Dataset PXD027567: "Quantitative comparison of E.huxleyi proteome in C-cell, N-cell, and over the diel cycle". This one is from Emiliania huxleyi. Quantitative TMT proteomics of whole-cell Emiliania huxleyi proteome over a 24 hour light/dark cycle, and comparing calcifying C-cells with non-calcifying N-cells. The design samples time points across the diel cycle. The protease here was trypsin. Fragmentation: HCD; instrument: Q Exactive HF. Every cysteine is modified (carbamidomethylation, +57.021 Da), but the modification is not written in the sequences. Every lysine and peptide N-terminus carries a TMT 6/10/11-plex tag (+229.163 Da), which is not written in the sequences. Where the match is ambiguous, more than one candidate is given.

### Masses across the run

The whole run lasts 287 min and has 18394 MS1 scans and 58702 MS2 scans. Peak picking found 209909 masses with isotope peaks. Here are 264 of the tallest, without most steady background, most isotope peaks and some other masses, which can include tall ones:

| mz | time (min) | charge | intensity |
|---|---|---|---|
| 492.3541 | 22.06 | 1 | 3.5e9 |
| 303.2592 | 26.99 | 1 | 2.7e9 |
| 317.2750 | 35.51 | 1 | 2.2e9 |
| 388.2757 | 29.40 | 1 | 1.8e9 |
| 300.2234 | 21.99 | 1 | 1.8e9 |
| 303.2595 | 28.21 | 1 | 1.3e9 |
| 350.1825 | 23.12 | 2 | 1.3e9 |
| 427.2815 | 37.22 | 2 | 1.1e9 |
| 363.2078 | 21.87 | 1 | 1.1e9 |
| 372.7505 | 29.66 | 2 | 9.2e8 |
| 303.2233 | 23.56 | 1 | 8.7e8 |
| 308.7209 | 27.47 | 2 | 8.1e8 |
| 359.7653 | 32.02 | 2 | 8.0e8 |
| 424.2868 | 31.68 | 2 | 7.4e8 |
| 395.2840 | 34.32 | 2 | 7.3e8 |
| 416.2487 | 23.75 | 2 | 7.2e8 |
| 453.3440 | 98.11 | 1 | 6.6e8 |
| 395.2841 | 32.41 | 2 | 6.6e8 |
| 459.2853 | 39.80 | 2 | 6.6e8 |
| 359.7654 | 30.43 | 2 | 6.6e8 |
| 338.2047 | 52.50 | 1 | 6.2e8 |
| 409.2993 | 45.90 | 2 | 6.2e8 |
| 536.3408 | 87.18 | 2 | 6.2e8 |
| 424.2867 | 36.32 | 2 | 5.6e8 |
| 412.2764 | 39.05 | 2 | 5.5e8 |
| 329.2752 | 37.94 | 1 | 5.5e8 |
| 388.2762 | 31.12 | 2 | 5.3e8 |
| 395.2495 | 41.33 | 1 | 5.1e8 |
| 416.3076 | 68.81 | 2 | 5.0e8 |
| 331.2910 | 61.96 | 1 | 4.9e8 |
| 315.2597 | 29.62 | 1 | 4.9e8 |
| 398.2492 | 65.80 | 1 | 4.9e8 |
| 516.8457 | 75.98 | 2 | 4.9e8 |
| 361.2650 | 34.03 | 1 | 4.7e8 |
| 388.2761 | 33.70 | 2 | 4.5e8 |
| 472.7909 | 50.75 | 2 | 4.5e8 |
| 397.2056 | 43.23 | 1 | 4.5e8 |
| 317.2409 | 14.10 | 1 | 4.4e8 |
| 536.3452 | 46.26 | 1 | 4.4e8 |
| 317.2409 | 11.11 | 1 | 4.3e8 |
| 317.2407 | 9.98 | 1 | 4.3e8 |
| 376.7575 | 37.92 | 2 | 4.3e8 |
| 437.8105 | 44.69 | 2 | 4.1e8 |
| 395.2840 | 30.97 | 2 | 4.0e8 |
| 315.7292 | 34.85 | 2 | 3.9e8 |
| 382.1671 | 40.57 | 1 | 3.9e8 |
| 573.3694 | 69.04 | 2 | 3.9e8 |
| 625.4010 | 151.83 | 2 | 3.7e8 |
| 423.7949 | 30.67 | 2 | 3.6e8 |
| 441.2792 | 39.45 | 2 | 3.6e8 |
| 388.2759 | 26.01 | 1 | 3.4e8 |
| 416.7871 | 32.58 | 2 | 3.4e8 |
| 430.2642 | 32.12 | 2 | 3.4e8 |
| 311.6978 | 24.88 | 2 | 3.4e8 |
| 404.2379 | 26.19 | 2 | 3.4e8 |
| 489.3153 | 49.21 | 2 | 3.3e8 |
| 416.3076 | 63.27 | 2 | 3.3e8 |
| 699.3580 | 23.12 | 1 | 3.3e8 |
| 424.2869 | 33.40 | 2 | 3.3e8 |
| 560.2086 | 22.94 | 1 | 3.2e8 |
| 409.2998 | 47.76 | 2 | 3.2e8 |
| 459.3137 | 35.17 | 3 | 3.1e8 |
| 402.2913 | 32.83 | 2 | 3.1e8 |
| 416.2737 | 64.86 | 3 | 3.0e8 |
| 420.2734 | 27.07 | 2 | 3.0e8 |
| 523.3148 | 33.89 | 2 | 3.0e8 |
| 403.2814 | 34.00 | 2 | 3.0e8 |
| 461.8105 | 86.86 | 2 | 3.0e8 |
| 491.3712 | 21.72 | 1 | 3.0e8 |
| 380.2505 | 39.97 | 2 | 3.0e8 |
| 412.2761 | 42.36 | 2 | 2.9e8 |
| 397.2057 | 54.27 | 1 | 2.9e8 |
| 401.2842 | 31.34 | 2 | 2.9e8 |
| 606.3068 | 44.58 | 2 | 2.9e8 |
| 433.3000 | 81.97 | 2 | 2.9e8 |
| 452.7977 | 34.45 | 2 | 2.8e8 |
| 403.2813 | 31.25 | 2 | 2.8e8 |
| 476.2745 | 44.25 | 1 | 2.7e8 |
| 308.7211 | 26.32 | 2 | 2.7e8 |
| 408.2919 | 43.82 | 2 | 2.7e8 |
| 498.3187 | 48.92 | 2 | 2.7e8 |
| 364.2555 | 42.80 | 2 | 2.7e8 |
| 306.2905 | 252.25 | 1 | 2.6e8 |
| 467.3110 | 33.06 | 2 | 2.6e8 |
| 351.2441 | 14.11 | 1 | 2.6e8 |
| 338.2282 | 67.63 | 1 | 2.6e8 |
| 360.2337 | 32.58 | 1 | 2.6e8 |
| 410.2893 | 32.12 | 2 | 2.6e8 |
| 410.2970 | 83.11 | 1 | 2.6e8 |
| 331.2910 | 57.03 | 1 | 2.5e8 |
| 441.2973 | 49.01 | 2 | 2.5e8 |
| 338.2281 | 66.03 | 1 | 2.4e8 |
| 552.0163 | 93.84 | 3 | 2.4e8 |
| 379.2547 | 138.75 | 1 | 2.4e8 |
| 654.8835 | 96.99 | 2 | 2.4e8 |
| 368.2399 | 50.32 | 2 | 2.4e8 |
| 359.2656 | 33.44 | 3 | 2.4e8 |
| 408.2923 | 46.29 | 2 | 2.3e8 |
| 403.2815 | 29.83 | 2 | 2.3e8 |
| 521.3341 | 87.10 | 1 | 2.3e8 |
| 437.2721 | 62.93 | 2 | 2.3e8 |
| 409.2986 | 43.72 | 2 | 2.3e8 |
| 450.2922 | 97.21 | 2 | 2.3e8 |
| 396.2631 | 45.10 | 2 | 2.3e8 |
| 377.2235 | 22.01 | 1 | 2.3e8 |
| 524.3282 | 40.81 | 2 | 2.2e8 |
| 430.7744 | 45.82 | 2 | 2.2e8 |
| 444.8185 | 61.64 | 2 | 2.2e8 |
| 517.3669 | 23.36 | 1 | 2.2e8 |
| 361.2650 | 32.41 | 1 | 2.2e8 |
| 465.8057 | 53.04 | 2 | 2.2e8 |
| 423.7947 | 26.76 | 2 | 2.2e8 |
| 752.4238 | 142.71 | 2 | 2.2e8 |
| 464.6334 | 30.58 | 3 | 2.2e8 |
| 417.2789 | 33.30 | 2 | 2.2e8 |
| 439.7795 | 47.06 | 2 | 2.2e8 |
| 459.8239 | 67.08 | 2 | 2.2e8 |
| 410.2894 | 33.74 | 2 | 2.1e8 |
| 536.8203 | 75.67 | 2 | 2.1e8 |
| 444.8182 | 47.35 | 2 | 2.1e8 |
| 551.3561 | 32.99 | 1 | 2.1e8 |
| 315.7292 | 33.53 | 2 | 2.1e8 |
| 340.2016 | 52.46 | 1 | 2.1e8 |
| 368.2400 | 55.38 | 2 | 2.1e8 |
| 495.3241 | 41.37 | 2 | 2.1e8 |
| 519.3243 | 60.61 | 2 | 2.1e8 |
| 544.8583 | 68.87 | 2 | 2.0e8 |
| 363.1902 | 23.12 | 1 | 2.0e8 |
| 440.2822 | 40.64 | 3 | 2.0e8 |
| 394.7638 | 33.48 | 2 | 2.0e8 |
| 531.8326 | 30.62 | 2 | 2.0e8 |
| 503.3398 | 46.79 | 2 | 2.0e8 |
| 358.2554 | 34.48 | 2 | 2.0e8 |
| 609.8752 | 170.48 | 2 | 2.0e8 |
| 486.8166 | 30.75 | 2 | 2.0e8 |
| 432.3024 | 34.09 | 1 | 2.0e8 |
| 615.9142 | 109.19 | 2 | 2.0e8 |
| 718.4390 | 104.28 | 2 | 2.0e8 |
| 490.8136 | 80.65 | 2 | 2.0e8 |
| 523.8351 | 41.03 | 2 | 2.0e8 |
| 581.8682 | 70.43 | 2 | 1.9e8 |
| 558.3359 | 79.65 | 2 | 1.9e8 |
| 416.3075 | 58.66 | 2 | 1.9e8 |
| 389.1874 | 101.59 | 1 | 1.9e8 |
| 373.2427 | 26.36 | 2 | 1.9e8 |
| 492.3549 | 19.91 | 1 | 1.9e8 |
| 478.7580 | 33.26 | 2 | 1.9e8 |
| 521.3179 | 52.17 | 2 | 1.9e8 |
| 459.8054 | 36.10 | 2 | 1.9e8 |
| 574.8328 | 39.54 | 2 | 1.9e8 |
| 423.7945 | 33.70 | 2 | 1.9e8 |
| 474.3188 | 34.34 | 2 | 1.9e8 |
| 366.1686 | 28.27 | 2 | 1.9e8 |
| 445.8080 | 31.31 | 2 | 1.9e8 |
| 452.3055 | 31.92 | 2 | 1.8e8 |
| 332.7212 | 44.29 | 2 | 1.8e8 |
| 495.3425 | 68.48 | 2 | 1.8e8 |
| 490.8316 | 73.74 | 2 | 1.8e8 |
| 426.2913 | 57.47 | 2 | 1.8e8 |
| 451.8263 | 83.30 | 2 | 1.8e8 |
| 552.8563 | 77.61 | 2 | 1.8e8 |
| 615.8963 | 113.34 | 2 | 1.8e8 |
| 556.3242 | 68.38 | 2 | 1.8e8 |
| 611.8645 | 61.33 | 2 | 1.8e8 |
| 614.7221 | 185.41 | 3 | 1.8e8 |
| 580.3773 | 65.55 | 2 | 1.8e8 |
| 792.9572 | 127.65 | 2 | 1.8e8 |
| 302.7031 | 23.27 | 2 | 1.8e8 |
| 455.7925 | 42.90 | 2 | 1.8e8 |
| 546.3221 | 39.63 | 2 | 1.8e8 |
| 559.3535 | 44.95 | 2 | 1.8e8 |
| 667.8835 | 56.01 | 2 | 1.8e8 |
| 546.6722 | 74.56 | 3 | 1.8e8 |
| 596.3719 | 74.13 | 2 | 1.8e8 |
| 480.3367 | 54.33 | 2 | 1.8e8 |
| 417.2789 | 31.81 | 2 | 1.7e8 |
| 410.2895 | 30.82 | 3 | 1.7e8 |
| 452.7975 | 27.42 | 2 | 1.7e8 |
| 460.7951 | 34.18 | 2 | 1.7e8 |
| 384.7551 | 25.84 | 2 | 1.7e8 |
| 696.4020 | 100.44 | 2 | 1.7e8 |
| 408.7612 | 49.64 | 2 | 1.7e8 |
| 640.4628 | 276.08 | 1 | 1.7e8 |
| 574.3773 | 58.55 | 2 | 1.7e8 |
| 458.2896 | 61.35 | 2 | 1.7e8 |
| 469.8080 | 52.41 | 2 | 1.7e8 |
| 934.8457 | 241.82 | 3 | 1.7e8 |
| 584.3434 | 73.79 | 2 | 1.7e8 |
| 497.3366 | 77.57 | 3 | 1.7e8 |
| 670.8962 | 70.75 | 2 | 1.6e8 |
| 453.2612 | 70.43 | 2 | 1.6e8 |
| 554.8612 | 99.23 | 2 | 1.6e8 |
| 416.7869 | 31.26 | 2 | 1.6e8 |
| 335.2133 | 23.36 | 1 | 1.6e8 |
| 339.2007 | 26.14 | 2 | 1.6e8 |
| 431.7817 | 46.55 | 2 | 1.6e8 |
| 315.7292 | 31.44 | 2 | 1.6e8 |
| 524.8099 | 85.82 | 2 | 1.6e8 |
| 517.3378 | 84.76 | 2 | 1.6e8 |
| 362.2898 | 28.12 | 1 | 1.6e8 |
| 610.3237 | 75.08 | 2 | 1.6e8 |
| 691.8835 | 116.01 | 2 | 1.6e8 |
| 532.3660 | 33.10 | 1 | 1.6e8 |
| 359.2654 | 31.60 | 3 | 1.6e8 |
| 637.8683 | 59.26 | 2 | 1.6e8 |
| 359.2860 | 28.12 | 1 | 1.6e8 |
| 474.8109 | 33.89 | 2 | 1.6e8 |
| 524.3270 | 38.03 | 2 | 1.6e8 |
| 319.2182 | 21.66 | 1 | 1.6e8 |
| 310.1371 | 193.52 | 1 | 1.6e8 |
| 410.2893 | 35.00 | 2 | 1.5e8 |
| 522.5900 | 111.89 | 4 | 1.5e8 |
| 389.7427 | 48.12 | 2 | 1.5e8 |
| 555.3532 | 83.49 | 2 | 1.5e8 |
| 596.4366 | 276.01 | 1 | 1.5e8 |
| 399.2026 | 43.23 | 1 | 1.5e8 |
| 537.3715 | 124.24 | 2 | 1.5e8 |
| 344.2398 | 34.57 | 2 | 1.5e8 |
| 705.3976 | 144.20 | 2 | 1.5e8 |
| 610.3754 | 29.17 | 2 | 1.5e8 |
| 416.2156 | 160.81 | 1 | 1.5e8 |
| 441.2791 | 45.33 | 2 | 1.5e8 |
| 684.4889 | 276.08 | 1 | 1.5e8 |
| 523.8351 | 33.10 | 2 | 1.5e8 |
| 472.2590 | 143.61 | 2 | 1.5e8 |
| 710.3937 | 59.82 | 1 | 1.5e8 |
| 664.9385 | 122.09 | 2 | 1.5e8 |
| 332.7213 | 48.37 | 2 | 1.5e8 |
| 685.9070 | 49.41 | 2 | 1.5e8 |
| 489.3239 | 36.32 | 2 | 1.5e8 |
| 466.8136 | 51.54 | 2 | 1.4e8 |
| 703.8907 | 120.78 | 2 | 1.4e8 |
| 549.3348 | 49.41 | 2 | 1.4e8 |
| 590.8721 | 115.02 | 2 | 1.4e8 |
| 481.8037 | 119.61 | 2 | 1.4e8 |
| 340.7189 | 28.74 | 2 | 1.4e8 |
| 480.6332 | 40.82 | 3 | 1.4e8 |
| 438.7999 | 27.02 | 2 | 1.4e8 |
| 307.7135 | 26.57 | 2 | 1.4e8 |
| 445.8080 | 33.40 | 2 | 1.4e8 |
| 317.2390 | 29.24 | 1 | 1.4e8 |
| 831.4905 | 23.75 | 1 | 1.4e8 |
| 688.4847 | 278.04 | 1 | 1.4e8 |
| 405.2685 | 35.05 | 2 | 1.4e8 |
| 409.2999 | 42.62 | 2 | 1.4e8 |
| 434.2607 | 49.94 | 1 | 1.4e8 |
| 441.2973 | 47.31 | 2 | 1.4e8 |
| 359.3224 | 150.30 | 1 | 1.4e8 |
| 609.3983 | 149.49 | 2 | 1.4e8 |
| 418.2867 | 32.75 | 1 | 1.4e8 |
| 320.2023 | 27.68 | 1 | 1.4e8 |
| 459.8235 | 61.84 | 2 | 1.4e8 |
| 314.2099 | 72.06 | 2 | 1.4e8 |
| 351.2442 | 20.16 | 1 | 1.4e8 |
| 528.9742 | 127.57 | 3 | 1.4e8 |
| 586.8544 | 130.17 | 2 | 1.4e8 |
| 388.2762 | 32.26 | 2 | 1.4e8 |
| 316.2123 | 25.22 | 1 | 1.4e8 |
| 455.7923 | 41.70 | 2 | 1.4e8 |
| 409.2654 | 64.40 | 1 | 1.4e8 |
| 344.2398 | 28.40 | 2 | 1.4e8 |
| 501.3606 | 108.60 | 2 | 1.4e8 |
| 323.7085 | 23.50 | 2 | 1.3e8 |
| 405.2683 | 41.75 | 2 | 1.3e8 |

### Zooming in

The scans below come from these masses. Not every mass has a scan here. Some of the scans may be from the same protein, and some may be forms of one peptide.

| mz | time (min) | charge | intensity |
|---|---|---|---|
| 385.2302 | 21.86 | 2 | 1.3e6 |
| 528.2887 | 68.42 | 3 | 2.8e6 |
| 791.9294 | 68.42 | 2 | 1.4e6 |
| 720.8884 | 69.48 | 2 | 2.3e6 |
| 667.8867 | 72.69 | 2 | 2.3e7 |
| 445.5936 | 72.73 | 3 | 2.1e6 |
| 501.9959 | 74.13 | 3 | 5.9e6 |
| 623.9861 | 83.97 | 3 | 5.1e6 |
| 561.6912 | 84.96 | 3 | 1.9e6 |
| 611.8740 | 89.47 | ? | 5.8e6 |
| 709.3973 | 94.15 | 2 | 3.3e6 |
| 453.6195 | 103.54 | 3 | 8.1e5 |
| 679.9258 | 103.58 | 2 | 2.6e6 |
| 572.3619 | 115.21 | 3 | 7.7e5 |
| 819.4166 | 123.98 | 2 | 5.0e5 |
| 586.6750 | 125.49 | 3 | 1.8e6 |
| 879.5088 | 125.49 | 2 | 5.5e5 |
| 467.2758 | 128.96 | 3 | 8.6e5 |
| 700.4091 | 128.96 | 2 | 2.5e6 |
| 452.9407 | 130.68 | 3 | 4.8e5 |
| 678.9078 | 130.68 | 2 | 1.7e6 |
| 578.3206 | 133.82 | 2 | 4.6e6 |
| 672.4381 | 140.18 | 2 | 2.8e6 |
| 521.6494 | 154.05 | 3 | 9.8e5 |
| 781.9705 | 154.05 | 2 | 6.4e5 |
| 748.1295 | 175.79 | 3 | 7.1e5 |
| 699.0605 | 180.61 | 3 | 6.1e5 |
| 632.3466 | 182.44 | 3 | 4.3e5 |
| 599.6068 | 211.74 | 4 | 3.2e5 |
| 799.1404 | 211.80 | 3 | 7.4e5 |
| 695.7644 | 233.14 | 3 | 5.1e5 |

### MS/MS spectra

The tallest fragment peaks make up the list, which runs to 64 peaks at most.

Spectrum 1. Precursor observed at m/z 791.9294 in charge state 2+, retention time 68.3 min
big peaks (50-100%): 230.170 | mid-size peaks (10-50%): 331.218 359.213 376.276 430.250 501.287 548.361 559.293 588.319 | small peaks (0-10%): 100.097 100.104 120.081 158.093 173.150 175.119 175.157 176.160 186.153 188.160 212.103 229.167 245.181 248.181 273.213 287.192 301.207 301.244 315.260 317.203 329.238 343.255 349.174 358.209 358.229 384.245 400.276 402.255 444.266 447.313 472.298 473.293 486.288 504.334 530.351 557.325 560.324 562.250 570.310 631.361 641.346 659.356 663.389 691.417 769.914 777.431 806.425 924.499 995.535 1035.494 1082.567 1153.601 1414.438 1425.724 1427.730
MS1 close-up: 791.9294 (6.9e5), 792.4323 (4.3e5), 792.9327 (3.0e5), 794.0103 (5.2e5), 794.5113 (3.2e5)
Peptide call: EAASAFGGDTAK (prob. 99%)
Protein: Uncharacterized protein (EMIHUDRAFT_431854, R1G1H5)
Fragment ions: imm F (120.081), intact tag (230.170), a1 (331.218), b1 (359.213), y1 (376.276), a2 (402.255), b2 (430.250), y2 (447.313), a3 (473.293), b3 (501.287), y3-H2O (530.351), y3 (548.361), a4 (560.324), b4-H2O (570.310), b4 (588.319), a5 (631.361), b5-H2O (641.346), b5 (659.356), y4 (663.389), y6 (777.431), b6 (806.425), y7 (924.499), y8 (995.535), b9 (1035.494), y9 (1082.567), y10 (1153.601)

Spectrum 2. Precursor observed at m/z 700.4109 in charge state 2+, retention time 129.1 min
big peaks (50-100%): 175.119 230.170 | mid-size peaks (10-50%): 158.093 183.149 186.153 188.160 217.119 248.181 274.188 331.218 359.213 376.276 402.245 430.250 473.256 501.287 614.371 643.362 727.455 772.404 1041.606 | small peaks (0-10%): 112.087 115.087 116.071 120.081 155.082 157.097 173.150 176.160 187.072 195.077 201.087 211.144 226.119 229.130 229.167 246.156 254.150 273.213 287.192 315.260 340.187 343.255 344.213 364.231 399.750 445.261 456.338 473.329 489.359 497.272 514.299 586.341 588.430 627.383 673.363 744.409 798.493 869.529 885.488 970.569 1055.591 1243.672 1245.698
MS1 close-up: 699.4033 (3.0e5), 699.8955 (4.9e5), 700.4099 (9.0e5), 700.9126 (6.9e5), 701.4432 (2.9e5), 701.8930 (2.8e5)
Peptide call: EAALLAAEGVAR (prob. 99%)
Protein: Uncharacterized protein (EHUX00137_LOCUS10242, A0A7S3W790)
Fragment ions: imm R-NH3 (112.087), y1-NH3 (158.093), y1 (175.119), y2-NH3 (229.130), intact tag (230.170), y2 (246.156), a1 (331.218), b1 (359.213), y4 (402.245), b2 (430.250), b3 (501.287), b4 (614.371), y7 (673.363), b5 (727.455), b6 (798.493), b7 (869.529), y10 (970.569), y11 (1041.606), b9 (1055.591)

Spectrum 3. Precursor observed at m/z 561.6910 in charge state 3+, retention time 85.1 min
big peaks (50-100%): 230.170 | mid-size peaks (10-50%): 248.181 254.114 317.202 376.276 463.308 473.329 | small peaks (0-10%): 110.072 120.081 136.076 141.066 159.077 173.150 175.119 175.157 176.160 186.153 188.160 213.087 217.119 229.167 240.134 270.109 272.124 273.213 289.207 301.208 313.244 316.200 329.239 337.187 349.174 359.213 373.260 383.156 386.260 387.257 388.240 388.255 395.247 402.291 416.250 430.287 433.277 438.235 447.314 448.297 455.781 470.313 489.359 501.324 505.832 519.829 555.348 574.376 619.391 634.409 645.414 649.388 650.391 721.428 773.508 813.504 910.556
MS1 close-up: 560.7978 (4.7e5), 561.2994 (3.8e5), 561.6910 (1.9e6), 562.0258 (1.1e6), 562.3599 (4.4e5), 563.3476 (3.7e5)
Peptide call: WKPPAATPK (prob. 99%)
Protein: Thioesterase domain-containing protein (EMIHUDRAFT_241727, R1CDM3)
Fragment ions: intact tag (230.170), internal-PAA (240.134), internal-PPAA (337.187), y1 (376.276), b2++ (387.257), a1 (388.255), b1 (416.250), internal-PPAAT (438.235), y7++ (455.781), y2 (473.329), b5++ (519.829), b6++ (555.348), y3 (574.376), y8++ (634.409), y4 (645.414), b2 (773.508), y6 (813.504), y7 (910.556)

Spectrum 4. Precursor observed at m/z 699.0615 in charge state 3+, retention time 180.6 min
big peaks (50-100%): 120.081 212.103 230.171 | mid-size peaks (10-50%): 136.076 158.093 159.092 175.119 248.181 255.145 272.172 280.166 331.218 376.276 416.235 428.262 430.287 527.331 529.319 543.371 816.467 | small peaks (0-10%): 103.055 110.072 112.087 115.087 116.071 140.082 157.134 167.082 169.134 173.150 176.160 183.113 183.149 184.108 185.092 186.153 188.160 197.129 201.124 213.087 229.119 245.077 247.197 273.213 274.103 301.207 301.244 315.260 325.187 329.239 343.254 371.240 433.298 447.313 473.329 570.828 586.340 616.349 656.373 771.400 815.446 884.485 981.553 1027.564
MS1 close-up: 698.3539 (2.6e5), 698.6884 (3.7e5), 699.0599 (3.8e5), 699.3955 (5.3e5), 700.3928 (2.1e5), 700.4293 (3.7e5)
Peptide call: TVITGDPNLAIDEVGVPR (prob. 99%)
Protein: DNA-directed RNA polymerase subunit (EMIHUDRAFT_459546, R1DFU6)
Fragment ions: imm R-NH3 (112.087), y1-NH3 (158.093), y1 (175.119), intact tag (230.171), y2-NH3 (255.145), y2 (272.172), internal-TGD (274.103), internal-PNL (325.187), b1 (331.218), y3 (371.240), y4 (428.262), b2 (430.287), y5 (527.331), b3 (543.371), y6 (656.373), y7 (771.400), b6 (816.467), y8 (884.485), b8 (1027.564)

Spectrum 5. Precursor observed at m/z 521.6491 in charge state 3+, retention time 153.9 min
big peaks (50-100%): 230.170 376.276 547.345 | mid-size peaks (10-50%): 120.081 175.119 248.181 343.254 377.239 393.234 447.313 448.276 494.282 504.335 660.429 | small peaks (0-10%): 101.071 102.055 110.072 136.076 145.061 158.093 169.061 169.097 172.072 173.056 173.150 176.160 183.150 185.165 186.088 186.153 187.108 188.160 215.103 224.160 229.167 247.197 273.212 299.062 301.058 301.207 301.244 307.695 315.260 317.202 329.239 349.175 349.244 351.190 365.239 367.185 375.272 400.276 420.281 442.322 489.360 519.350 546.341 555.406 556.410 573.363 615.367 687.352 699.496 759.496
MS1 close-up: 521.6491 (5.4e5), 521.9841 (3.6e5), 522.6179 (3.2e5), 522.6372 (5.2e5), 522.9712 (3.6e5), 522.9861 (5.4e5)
Peptide call: FAVLVDGQGAK (prob. 98%)
Protein: Uncharacterized protein (EHUX00137_LOCUS10242, A0A7S3W790)
Fragment ions: imm Q (101.071), imm F (120.081), internal-DG-CO (145.061), internal-GQ-CO (158.093), internal-DG (173.056), internal-GQ (186.088), internal-VD-CO (187.108), internal-VD (215.103), y2++ (224.160), intact tag (230.170), a1 (349.244), y1 (376.276), b1 (377.239), a2 (420.281), y2 (447.313), b2 (448.276), y3 (504.335), a3 (519.350), b3 (547.345), y4-NH3 (615.367), b4 (660.429), b5 (759.496)

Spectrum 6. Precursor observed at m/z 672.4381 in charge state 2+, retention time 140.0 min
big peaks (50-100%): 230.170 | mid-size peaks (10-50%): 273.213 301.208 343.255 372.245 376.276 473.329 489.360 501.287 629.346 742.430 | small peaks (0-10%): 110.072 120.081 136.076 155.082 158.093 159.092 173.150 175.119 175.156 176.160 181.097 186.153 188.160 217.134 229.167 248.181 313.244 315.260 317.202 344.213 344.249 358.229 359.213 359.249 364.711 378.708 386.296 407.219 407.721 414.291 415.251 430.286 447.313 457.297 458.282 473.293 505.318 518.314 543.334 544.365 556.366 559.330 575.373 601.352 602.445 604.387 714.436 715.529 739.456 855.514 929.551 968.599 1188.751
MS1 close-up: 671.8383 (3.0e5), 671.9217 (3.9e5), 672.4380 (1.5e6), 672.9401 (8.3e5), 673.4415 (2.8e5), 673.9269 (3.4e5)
Peptide call: AAEQLLLK (prob. 99%)
Protein: Uncharacterized protein (EHUX00137_LOCUS10242, A0A7S3W790)
Fragment ions: intact tag (230.170), a1 (273.213), b1 (301.208), a2 (344.249), y1-NH3 (359.249), b2 (372.245), y1 (376.276), a3 (473.293), y2 (489.360), b3 (501.287), a4 (601.352), y3 (602.445), b4 (629.346), a5 (714.436), y4 (715.529), b5 (742.430), b6 (855.514), b7 (968.599)

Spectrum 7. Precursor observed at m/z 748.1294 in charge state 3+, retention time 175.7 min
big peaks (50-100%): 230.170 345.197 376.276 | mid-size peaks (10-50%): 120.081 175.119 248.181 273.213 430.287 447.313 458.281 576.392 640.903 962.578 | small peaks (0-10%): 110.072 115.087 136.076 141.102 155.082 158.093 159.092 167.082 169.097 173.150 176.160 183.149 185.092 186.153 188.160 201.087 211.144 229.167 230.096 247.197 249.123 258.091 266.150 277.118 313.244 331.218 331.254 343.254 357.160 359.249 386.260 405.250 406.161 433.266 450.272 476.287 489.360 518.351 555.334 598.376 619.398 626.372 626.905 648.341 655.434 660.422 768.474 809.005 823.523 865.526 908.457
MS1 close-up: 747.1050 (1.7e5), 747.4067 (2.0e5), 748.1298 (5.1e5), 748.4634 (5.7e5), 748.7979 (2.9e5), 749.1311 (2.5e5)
Peptide call: DIPAPSIKPPPLAAVAAR (prob. 99%)
Protein: SnoaL-like domain-containing protein (EMIHUDRAFT_212564, R1DG74)
Fragment ions: y1-NH3 (158.093), y1 (175.119), intact tag (230.170), internal-PAP (266.150), b1 (345.197), internal-PPPL (405.250), a2 (430.287), y9++ (433.266), internal-PPLAA (450.272), b2 (458.281), internal-PPPLA (476.287), b3 (555.334), a4 (598.376), b4 (626.372), b8++ (640.903), internal-PSIK (655.434), y11++ (660.422), y8 (768.474), y14++ (809.005), internal-PAPSIK (823.523), y9 (865.526), y10 (962.578)

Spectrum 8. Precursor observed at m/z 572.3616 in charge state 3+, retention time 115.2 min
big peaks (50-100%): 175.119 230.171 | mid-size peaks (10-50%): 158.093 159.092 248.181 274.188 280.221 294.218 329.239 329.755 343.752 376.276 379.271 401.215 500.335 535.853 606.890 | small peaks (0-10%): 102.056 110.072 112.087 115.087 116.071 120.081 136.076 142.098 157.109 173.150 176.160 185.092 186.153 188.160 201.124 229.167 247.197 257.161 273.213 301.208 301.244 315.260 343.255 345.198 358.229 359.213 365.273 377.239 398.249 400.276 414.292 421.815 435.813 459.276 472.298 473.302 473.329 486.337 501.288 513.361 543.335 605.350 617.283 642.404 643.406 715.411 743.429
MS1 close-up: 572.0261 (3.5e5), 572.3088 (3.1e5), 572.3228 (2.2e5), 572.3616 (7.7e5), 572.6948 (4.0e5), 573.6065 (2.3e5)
Peptide call: KVALEAAAVEVR isolated at M+1 (prob. 99%)
Protein: Uncharacterized protein (EMIHUDRAFT_431854, R1G1H5)
Fragment ions: imm E (102.056), imm R-NH3 (112.087), y1-H2O (157.109), y1-NH3 (158.093), y1 (175.119), intact tag (230.171), y2-NH3 (257.161), y2 (274.188), b1++ (294.218), b2++ (343.752), b3++ (379.271), b4++ (435.813), b5++ (500.335), b6++ (535.853), b8++ (606.890), y7 (715.411)

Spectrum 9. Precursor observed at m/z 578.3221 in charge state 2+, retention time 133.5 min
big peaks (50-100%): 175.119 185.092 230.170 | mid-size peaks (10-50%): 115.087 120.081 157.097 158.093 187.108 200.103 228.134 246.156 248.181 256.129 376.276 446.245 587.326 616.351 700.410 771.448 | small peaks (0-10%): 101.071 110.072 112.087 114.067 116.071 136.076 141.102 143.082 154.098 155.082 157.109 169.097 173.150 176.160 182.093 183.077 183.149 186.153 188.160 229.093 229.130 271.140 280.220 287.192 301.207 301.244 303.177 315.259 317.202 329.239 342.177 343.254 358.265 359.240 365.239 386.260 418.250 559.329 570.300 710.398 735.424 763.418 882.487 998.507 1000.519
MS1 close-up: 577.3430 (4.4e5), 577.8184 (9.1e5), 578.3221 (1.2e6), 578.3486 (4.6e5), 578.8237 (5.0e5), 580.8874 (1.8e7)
Peptide call: SELGFFAR (prob. 95%)
Protein: SnoaL-like domain-containing protein (EMIHUDRAFT_212564, R1DG74)
Fragment ions: imm R-NH3 (112.087), imm F (120.081), y1-H2O (157.109), y1-NH3 (158.093), y1 (175.119), y2-NH3 (229.130), intact tag (230.170), y2 (246.156), b1 (317.202), a2 (418.250), b2 (446.245), b3 (559.329), b4 (616.351), y6 (710.398), a5 (735.424), b5 (763.418)

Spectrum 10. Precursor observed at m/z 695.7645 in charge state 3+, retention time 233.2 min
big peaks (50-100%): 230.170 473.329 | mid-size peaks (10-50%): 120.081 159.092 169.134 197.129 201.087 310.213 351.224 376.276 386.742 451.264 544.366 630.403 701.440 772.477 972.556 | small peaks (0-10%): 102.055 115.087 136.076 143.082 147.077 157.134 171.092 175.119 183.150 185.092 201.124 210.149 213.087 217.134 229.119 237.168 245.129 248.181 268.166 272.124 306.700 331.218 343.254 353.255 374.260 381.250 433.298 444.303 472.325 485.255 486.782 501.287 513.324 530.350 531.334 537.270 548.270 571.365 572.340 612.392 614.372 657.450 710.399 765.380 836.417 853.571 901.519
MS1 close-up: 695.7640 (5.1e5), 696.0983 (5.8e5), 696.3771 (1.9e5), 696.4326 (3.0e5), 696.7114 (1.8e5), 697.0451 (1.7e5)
Peptide call: TLSVAAEALFPVLAPK (prob. 99%)
Protein: Thioesterase domain-containing protein (EMIHUDRAFT_241727, R1CDM3)
Fragment ions: imm E (102.055), internal-AA-CO (115.087), imm F (120.081), internal-AA (143.082), internal-PV-CO (169.134), internal-PV (197.129), internal-AE (201.087), internal-LS (201.124), internal-FP-CO (217.134), intact tag (230.170), y2++ (237.168), internal-FP (245.129), internal-AAE (272.124), internal-PVL (310.213), b1 (331.218), y1 (376.276), internal-PVLA (381.250), b2 (444.303), y2 (473.329), b3-H2O (513.324), b3 (531.334), y3 (544.366), b4-H2O (612.392), b4 (630.403), y4 (657.450), b5 (701.440), b6 (772.477), y6 (853.571), b7 (901.519), b8 (972.556)

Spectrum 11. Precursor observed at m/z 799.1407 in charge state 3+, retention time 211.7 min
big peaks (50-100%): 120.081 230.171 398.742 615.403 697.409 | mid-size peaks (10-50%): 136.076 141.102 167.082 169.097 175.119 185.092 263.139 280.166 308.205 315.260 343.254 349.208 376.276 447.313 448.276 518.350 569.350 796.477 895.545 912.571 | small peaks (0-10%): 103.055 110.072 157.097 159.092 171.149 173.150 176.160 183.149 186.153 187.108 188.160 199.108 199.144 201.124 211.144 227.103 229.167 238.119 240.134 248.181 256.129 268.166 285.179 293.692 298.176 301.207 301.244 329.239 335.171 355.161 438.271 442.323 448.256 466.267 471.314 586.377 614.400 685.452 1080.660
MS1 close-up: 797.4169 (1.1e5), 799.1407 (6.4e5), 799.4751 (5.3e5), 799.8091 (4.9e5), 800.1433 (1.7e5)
Peptide call: LPEQVVVSSFPAPSLPAAK (prob. 99%)
Protein: Thioesterase domain-containing protein (EMIHUDRAFT_241727, R1CDM3)
Fragment ions: imm F (120.081), internal-PA-CO (141.102), internal-PS-CO (157.097), internal-PS-H2O (167.082), internal-PA (169.097), internal-VV-CO (171.149), internal-LP-CO (183.149), internal-PS (185.092), internal-VS (187.108), internal-PE-CO (199.108), internal-VV (199.144), internal-SL (201.124), internal-LP (211.144), internal-PE (227.103), intact tag (230.171), internal-APS-H2O (238.119), internal-PAA (240.134), internal-APS (256.129), internal-PSL-H2O (280.166), internal-PSL (298.176), y4++ (308.205), a1 (315.260), b1 (343.254), internal-PEQ (355.161), y1 (376.276), y2 (447.313), y7-NH3++ (448.276), internal-PAPSL (466.267), y3 (518.350), b3 (569.350), y4 (615.403), b4 (697.409), b5 (796.477), b6 (895.545), y7 (912.571), y9 (1080.660)

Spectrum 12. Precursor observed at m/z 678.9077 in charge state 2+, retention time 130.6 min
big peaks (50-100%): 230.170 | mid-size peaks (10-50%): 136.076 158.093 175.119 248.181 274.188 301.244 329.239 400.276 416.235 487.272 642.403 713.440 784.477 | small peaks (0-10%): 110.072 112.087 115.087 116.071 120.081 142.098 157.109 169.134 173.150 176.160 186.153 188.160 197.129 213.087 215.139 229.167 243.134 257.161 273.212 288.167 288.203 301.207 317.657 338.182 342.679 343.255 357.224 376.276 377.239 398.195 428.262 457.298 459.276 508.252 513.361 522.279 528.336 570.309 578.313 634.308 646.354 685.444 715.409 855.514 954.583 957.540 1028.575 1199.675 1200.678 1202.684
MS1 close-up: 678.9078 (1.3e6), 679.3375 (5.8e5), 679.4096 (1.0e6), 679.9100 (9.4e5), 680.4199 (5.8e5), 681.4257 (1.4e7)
Peptide call: VALEAAAVEVR (prob. 99%)
Protein: Uncharacterized protein (EMIHUDRAFT_431854, R1G1H5)
Fragment ions: imm R-NH3 (112.087), y1-H2O (157.109), y1-NH3 (158.093), y1 (175.119), intact tag (230.170), y2-NH3 (257.161), y2 (274.188), a1 (301.244), b1 (329.239), b2 (400.276), b3 (513.361), b4 (642.403), a5 (685.444), b5 (713.440), y7 (715.409), b6 (784.477), b7 (855.514), b8 (954.583), y9 (957.540), y10 (1028.575)

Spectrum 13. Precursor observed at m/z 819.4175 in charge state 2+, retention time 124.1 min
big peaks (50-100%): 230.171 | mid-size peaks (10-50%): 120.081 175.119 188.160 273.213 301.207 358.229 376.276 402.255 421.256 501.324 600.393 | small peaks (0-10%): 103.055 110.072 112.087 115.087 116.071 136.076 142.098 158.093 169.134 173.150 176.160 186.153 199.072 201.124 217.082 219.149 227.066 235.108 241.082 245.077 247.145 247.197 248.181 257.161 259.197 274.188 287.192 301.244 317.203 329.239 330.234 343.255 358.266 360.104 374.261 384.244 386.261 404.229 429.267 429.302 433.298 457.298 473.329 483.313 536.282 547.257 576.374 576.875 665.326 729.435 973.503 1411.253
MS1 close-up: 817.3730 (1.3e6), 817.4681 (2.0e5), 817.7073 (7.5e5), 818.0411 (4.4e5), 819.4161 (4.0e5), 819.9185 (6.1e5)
Peptide call: ATVVEEDEDFVR (prob. 99%)
Protein: DNA-directed RNA polymerase subunit (EMIHUDRAFT_459546, R1DFU6)
Fragment ions: imm R-NH3 (112.087), imm F (120.081), y1-NH3 (158.093), y1 (175.119), internal-TV (201.124), internal-ED-CO (217.082), internal-FV-CO (219.149), internal-ED-H2O (227.066), intact tag (230.171), internal-ED (245.077), internal-FV (247.145), y2-NH3 (257.161), a1 (273.213), y2 (274.188), b1 (301.207), internal-DED (360.104), a2 (374.261), b2-H2O (384.244), b2 (402.255), y3-NH3 (404.229), y3 (421.256), a3 (473.329), b3-H2O (483.313), b3 (501.324), y4 (536.282), b4 (600.393), y5 (665.326), b5 (729.435), b7 (973.503)

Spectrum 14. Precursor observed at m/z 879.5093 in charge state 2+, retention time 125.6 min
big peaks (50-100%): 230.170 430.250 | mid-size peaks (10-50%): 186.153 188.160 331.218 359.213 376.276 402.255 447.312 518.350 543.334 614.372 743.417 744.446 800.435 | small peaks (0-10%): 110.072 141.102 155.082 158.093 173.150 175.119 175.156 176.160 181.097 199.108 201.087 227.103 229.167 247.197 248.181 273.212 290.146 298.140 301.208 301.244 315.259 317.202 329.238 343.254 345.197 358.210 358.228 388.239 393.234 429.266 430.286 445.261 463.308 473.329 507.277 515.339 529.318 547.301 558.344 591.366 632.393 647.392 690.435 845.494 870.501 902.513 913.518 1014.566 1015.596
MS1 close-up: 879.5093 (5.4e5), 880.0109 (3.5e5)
Peptide call: EAIAEGLTPEAAK (prob. 99%)
Protein: Uncharacterized protein (EHUX00137_LOCUS10242, A0A7S3W790)
Fragment ions: internal-TP-H2O (181.097), internal-TP (199.108), internal-AE (201.087), internal-PE (227.103), intact tag (230.170), internal-PEA (298.140), a1 (331.218), b1 (359.213), y1 (376.276), a2 (402.255), b2 (430.250), y2-NH3 (430.286), y2 (447.312), a3 (515.339), y3 (518.350), b3 (543.334), b4 (614.372), y4 (647.392), b5 (743.417), y5 (744.446), b6 (800.435), y6 (845.494), p-H2O++ (870.501), b7 (913.518), b8 (1014.566), y8 (1015.596)

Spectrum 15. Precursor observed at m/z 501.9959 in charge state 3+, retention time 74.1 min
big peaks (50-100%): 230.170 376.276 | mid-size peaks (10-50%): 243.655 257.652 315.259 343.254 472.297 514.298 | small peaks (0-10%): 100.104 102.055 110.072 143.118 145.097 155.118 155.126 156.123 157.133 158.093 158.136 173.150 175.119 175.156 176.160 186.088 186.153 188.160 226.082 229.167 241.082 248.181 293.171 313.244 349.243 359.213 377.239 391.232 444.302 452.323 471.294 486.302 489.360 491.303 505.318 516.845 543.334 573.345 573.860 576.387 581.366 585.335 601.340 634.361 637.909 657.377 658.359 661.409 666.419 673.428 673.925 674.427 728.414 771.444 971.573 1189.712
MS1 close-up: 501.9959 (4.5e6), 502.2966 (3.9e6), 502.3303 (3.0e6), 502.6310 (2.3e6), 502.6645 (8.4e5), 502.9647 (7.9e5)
Peptide call: LEEGIKK (prob. 99%)
Protein: Uncharacterized protein (EMIHUDRAFT_431854, R1G1H5)
Fragment ions: imm E (102.055), intact tag (230.170), a1 (315.259), b1 (343.254), y1 (376.276), a2 (444.302), y4++ (452.323), b2 (472.297), y5++ (516.845), a3 (573.345), y6++ (581.366), b3 (601.340), b4 (658.359), b5 (771.444)

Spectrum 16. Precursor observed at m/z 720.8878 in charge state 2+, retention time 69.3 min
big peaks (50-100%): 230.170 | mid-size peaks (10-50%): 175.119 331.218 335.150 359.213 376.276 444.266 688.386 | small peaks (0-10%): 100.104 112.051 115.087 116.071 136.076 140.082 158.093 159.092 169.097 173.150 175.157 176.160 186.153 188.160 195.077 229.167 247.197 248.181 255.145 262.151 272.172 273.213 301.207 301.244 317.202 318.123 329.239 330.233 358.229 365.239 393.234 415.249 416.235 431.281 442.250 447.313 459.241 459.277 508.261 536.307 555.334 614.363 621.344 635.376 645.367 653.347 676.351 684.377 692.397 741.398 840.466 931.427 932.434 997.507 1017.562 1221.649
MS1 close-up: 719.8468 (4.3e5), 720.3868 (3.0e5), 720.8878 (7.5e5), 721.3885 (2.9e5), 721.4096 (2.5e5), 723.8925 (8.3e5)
Peptide call: VDPNGDGLTAPR (prob. 85%)
Protein: nitric oxide dioxygenase (EMIHUDRAFT_225281, R1FVY8)
Fragment ions: y1-NH3 (158.093), y1 (175.119), intact tag (230.170), y2-NH3 (255.145), y2 (272.172), a1 (301.244), b1 (329.239), b2 (444.266), y6 (614.363), b8 (997.507)

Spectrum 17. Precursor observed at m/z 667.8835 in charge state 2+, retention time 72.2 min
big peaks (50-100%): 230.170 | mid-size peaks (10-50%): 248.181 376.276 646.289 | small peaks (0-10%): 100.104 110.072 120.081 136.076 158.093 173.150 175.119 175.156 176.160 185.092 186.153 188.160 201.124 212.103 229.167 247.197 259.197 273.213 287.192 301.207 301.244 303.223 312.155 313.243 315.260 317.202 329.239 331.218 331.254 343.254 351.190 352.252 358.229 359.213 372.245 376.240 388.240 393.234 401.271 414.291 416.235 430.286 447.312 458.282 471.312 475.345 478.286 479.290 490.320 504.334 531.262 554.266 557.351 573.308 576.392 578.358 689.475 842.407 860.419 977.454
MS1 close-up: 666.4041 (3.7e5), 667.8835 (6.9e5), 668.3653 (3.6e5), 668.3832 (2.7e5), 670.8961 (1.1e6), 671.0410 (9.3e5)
Peptide call: GEDDLTVK (prob. 99%)
Protein: DNA-directed RNA polymerase subunit (EMIHUDRAFT_459546, R1DFU6)
Fragment ions: intact tag (230.170), a1 (259.197), b1 (287.192), y1 (376.276), a2 (388.240), b2 (416.235), y2 (475.345), b3 (531.262), y3 (576.392), b4 (646.289), y4 (689.475), b6-H2O (842.407), b6 (860.419)

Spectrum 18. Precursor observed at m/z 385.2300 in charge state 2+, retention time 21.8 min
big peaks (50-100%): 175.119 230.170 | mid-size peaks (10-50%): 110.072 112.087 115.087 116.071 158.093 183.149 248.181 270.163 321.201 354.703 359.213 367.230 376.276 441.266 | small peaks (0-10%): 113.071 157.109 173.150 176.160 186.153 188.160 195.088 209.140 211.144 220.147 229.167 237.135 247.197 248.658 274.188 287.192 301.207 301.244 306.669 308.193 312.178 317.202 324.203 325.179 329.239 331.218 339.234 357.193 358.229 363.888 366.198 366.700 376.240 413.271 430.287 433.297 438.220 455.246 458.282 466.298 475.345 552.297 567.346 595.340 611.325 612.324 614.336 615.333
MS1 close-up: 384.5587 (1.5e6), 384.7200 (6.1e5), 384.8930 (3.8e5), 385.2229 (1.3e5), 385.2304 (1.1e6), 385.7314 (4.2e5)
Peptide call: no reliable match

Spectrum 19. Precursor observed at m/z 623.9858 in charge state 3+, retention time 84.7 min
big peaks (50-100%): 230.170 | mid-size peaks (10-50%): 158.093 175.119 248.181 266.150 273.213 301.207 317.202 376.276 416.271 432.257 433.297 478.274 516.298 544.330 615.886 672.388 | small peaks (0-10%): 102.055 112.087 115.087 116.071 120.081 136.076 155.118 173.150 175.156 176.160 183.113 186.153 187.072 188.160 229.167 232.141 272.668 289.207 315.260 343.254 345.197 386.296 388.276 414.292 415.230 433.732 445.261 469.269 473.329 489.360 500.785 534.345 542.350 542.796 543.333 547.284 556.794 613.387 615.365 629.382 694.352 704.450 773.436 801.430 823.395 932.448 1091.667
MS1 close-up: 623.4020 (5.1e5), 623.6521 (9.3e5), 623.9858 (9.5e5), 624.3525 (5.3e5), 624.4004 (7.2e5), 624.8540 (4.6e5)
Peptide call: none found

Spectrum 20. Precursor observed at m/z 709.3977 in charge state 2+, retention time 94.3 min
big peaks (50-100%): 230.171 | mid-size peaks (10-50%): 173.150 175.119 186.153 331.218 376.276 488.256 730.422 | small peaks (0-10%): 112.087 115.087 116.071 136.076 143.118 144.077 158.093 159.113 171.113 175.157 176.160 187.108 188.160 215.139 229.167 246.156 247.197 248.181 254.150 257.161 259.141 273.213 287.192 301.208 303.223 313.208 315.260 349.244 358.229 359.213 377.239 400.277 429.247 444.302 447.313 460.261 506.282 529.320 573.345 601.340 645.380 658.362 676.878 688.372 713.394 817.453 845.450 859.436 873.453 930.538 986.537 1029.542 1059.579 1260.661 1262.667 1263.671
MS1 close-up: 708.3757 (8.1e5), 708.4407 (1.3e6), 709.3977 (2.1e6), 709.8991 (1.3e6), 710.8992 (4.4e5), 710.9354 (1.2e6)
Peptide call: EEIGSQLASVR (prob. 99%)
Protein: Uncharacterized protein (EHUX00137_LOCUS10242, A0A7S3W790)
Fragment ions: imm R-NH3 (112.087), y1-NH3 (158.093), y1 (175.119), intact tag (230.171), y2-NH3 (257.161), a1 (331.218), b1 (359.213), a2 (460.261), b2 (488.256), a3 (573.345), b3 (601.340), b4 (658.362), y8 (817.453), b6 (873.453), y9 (930.538), b7 (986.537), y10 (1059.579)

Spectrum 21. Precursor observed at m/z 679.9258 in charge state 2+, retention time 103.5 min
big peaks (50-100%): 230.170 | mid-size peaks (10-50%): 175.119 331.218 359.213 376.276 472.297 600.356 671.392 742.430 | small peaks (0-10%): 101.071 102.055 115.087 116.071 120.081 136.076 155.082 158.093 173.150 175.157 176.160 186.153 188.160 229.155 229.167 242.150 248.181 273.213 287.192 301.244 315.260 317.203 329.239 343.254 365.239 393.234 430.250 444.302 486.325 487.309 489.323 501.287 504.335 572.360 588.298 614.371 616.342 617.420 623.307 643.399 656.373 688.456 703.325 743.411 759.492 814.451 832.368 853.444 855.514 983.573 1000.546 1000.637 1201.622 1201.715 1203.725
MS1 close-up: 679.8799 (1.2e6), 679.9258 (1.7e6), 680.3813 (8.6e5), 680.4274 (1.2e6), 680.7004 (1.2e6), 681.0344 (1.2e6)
Peptide call: ELQAALQK (prob. 99%)
Protein: Uncharacterized protein (EHUX00137_LOCUS10242, A0A7S3W790)
Fragment ions: imm Q (101.071), imm E (102.055), intact tag (230.170), a1 (331.218), b1 (359.213), y1 (376.276), a2 (444.302), b2 (472.297), y2-H2O (486.325), y2-NH3 (487.309), y2 (504.335), a3 (572.360), b3 (600.356), y3 (617.420), a4 (643.399), b4 (671.392), y4 (688.456), b5 (742.430), y5 (759.492), b6 (855.514), b7 (983.573), y7 (1000.637)
Likely also present: EAALEALQER, 2+, precursor 679.88. Ions: y1 (175.119), b2 (430.250), b3 (501.287), b4 (614.371), y5 (616.342), b5 (743.411), b6 (814.451), y9 (1000.546)

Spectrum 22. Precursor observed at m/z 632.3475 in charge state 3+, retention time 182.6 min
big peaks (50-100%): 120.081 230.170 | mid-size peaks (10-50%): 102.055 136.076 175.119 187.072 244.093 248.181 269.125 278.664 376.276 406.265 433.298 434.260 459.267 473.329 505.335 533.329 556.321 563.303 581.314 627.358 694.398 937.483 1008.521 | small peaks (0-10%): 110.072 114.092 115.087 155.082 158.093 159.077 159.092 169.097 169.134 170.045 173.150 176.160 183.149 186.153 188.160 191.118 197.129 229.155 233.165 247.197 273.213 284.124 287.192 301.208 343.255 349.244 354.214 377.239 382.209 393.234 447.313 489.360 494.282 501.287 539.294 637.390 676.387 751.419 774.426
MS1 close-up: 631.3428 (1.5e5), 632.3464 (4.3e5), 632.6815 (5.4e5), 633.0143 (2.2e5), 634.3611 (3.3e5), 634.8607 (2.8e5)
Peptide call: YTSLGEGALFAPGNLR (prob. 99%)
Protein: SBPase (EMIHUDRAFT_465735, R1DG52)
Fragment ions: imm E (102.055), imm F (120.081), imm Y (136.076), y1-NH3 (158.093), y1 (175.119), intact tag (230.170), internal-GEG (244.093), internal-PGN (269.125), y5++ (278.664), internal-PGNL (382.209), b1 (393.234), y4 (459.267), b2 (494.282), y5-NH3 (539.294), y5 (556.321), b3-H2O (563.303), b3 (581.314), y6 (627.358), b4-H2O (676.387), b4 (694.398), b5 (751.419), y7 (774.426), b7 (937.483), b8 (1008.521)

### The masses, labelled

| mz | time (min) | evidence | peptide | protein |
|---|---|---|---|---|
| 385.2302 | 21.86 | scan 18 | unassigned | - |
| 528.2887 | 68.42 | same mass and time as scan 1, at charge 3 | EAASAFGGDTAK | Uncharacterized protein (R1G1H5) |
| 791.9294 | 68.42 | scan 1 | EAASAFGGDTAK | Uncharacterized protein (R1G1H5) |
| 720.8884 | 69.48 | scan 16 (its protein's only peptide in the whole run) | VDPNGDGLTAPR | nitric oxide dioxygenase (R1FVY8) (rests on one peptide) |
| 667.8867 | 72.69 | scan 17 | GEDDLTVK | DNA-directed RNA polymerase subunit (R1DFU6) |
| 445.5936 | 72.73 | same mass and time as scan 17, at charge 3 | GEDDLTVK | DNA-directed RNA polymerase subunit (R1DFU6) |
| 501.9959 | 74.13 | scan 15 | LEEGIKK | Uncharacterized protein (R1G1H5) |
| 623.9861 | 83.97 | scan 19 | unassigned | - |
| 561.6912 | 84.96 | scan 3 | WKPPAATPK | Thioesterase domain-containing protein (R1CDM3) |
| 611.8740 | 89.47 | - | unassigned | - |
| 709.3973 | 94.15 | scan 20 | EEIGSQLASVR | Uncharacterized protein (A0A7S3W790) |
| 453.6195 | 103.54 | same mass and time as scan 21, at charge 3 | ELQAALQK | Uncharacterized protein (A0A7S3W790) |
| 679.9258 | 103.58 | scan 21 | ELQAALQK | Uncharacterized protein (A0A7S3W790) |
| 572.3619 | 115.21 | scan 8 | KVALEAAAVEVR isolated at M+1 | Uncharacterized protein (R1G1H5) |
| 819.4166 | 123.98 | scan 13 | ATVVEEDEDFVR | DNA-directed RNA polymerase subunit (R1DFU6) |
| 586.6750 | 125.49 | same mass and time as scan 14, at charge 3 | EAIAEGLTPEAAK | Uncharacterized protein (A0A7S3W790) |
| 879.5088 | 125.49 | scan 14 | EAIAEGLTPEAAK | Uncharacterized protein (A0A7S3W790) |
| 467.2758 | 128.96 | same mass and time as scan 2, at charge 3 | EAALLAAEGVAR | Uncharacterized protein (A0A7S3W790) |
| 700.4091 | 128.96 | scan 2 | EAALLAAEGVAR | Uncharacterized protein (A0A7S3W790) |
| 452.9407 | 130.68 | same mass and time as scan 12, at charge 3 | VALEAAAVEVR | Uncharacterized protein (R1G1H5) |
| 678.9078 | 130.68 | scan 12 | VALEAAAVEVR | Uncharacterized protein (R1G1H5) |
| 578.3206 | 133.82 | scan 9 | SELGFFAR | SnoaL-like domain-containing protein (R1DG74) |
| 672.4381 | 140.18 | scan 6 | AAEQLLLK | Uncharacterized protein (A0A7S3W790) |
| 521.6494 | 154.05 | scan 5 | FAVLVDGQGAK | Uncharacterized protein (A0A7S3W790) |
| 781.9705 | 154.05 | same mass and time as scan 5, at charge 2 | FAVLVDGQGAK | Uncharacterized protein (A0A7S3W790) |
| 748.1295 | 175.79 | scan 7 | DIPAPSIKPPPLAAVAAR | SnoaL-like domain-containing protein (R1DG74) |
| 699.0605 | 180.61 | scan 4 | TVITGDPNLAIDEVGVPR | DNA-directed RNA polymerase subunit (R1DFU6) |
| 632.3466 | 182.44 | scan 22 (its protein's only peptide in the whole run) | YTSLGEGALFAPGNLR | SBPase (R1DG52) (rests on one peptide) |
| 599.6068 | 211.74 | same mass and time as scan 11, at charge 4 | LPEQVVVSSFPAPSLPAAK | Thioesterase domain-containing protein (R1CDM3) |
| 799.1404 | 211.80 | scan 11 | LPEQVVVSSFPAPSLPAAK | Thioesterase domain-containing protein (R1CDM3) |
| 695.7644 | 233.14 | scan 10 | TLSVAAEALFPVLAPK | Thioesterase domain-containing protein (R1CDM3) |

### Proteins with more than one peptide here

- Scans 1, 8, 12 and 15: 4 peptides of Uncharacterized protein (EMIHUDRAFT_431854, R1G1H5). These scans cover residues 104-127 and 166-172 of its 186 residues.
- Scans 2, 5, 6, 14, 20 and 21: 6 peptides of Uncharacterized protein (EHUX00137_LOCUS10242, A0A7S3W790). These scans cover residues 38-45, 58-68, 91-103, 205-216 and 271-289 of its 319 residues.
- Scans 3, 10 and 11: 3 peptides of Thioesterase domain-containing protein (EMIHUDRAFT_241727, R1CDM3). These scans cover residues 82-90, 149-164 and 197-215 of its 340 residues.
- Scans 4, 13 and 17: 3 peptides of DNA-directed RNA polymerase subunit (EMIHUDRAFT_459546, R1DFU6). These scans cover residues 249-256, 342-359 and 1196-1207 of its 1687 residues.
- Scans 7 and 9: 2 peptides of SnoaL-like domain-containing protein (EMIHUDRAFT_212564, R1DG74). These scans cover residues 297-314 and 443-450 of its 563 residues.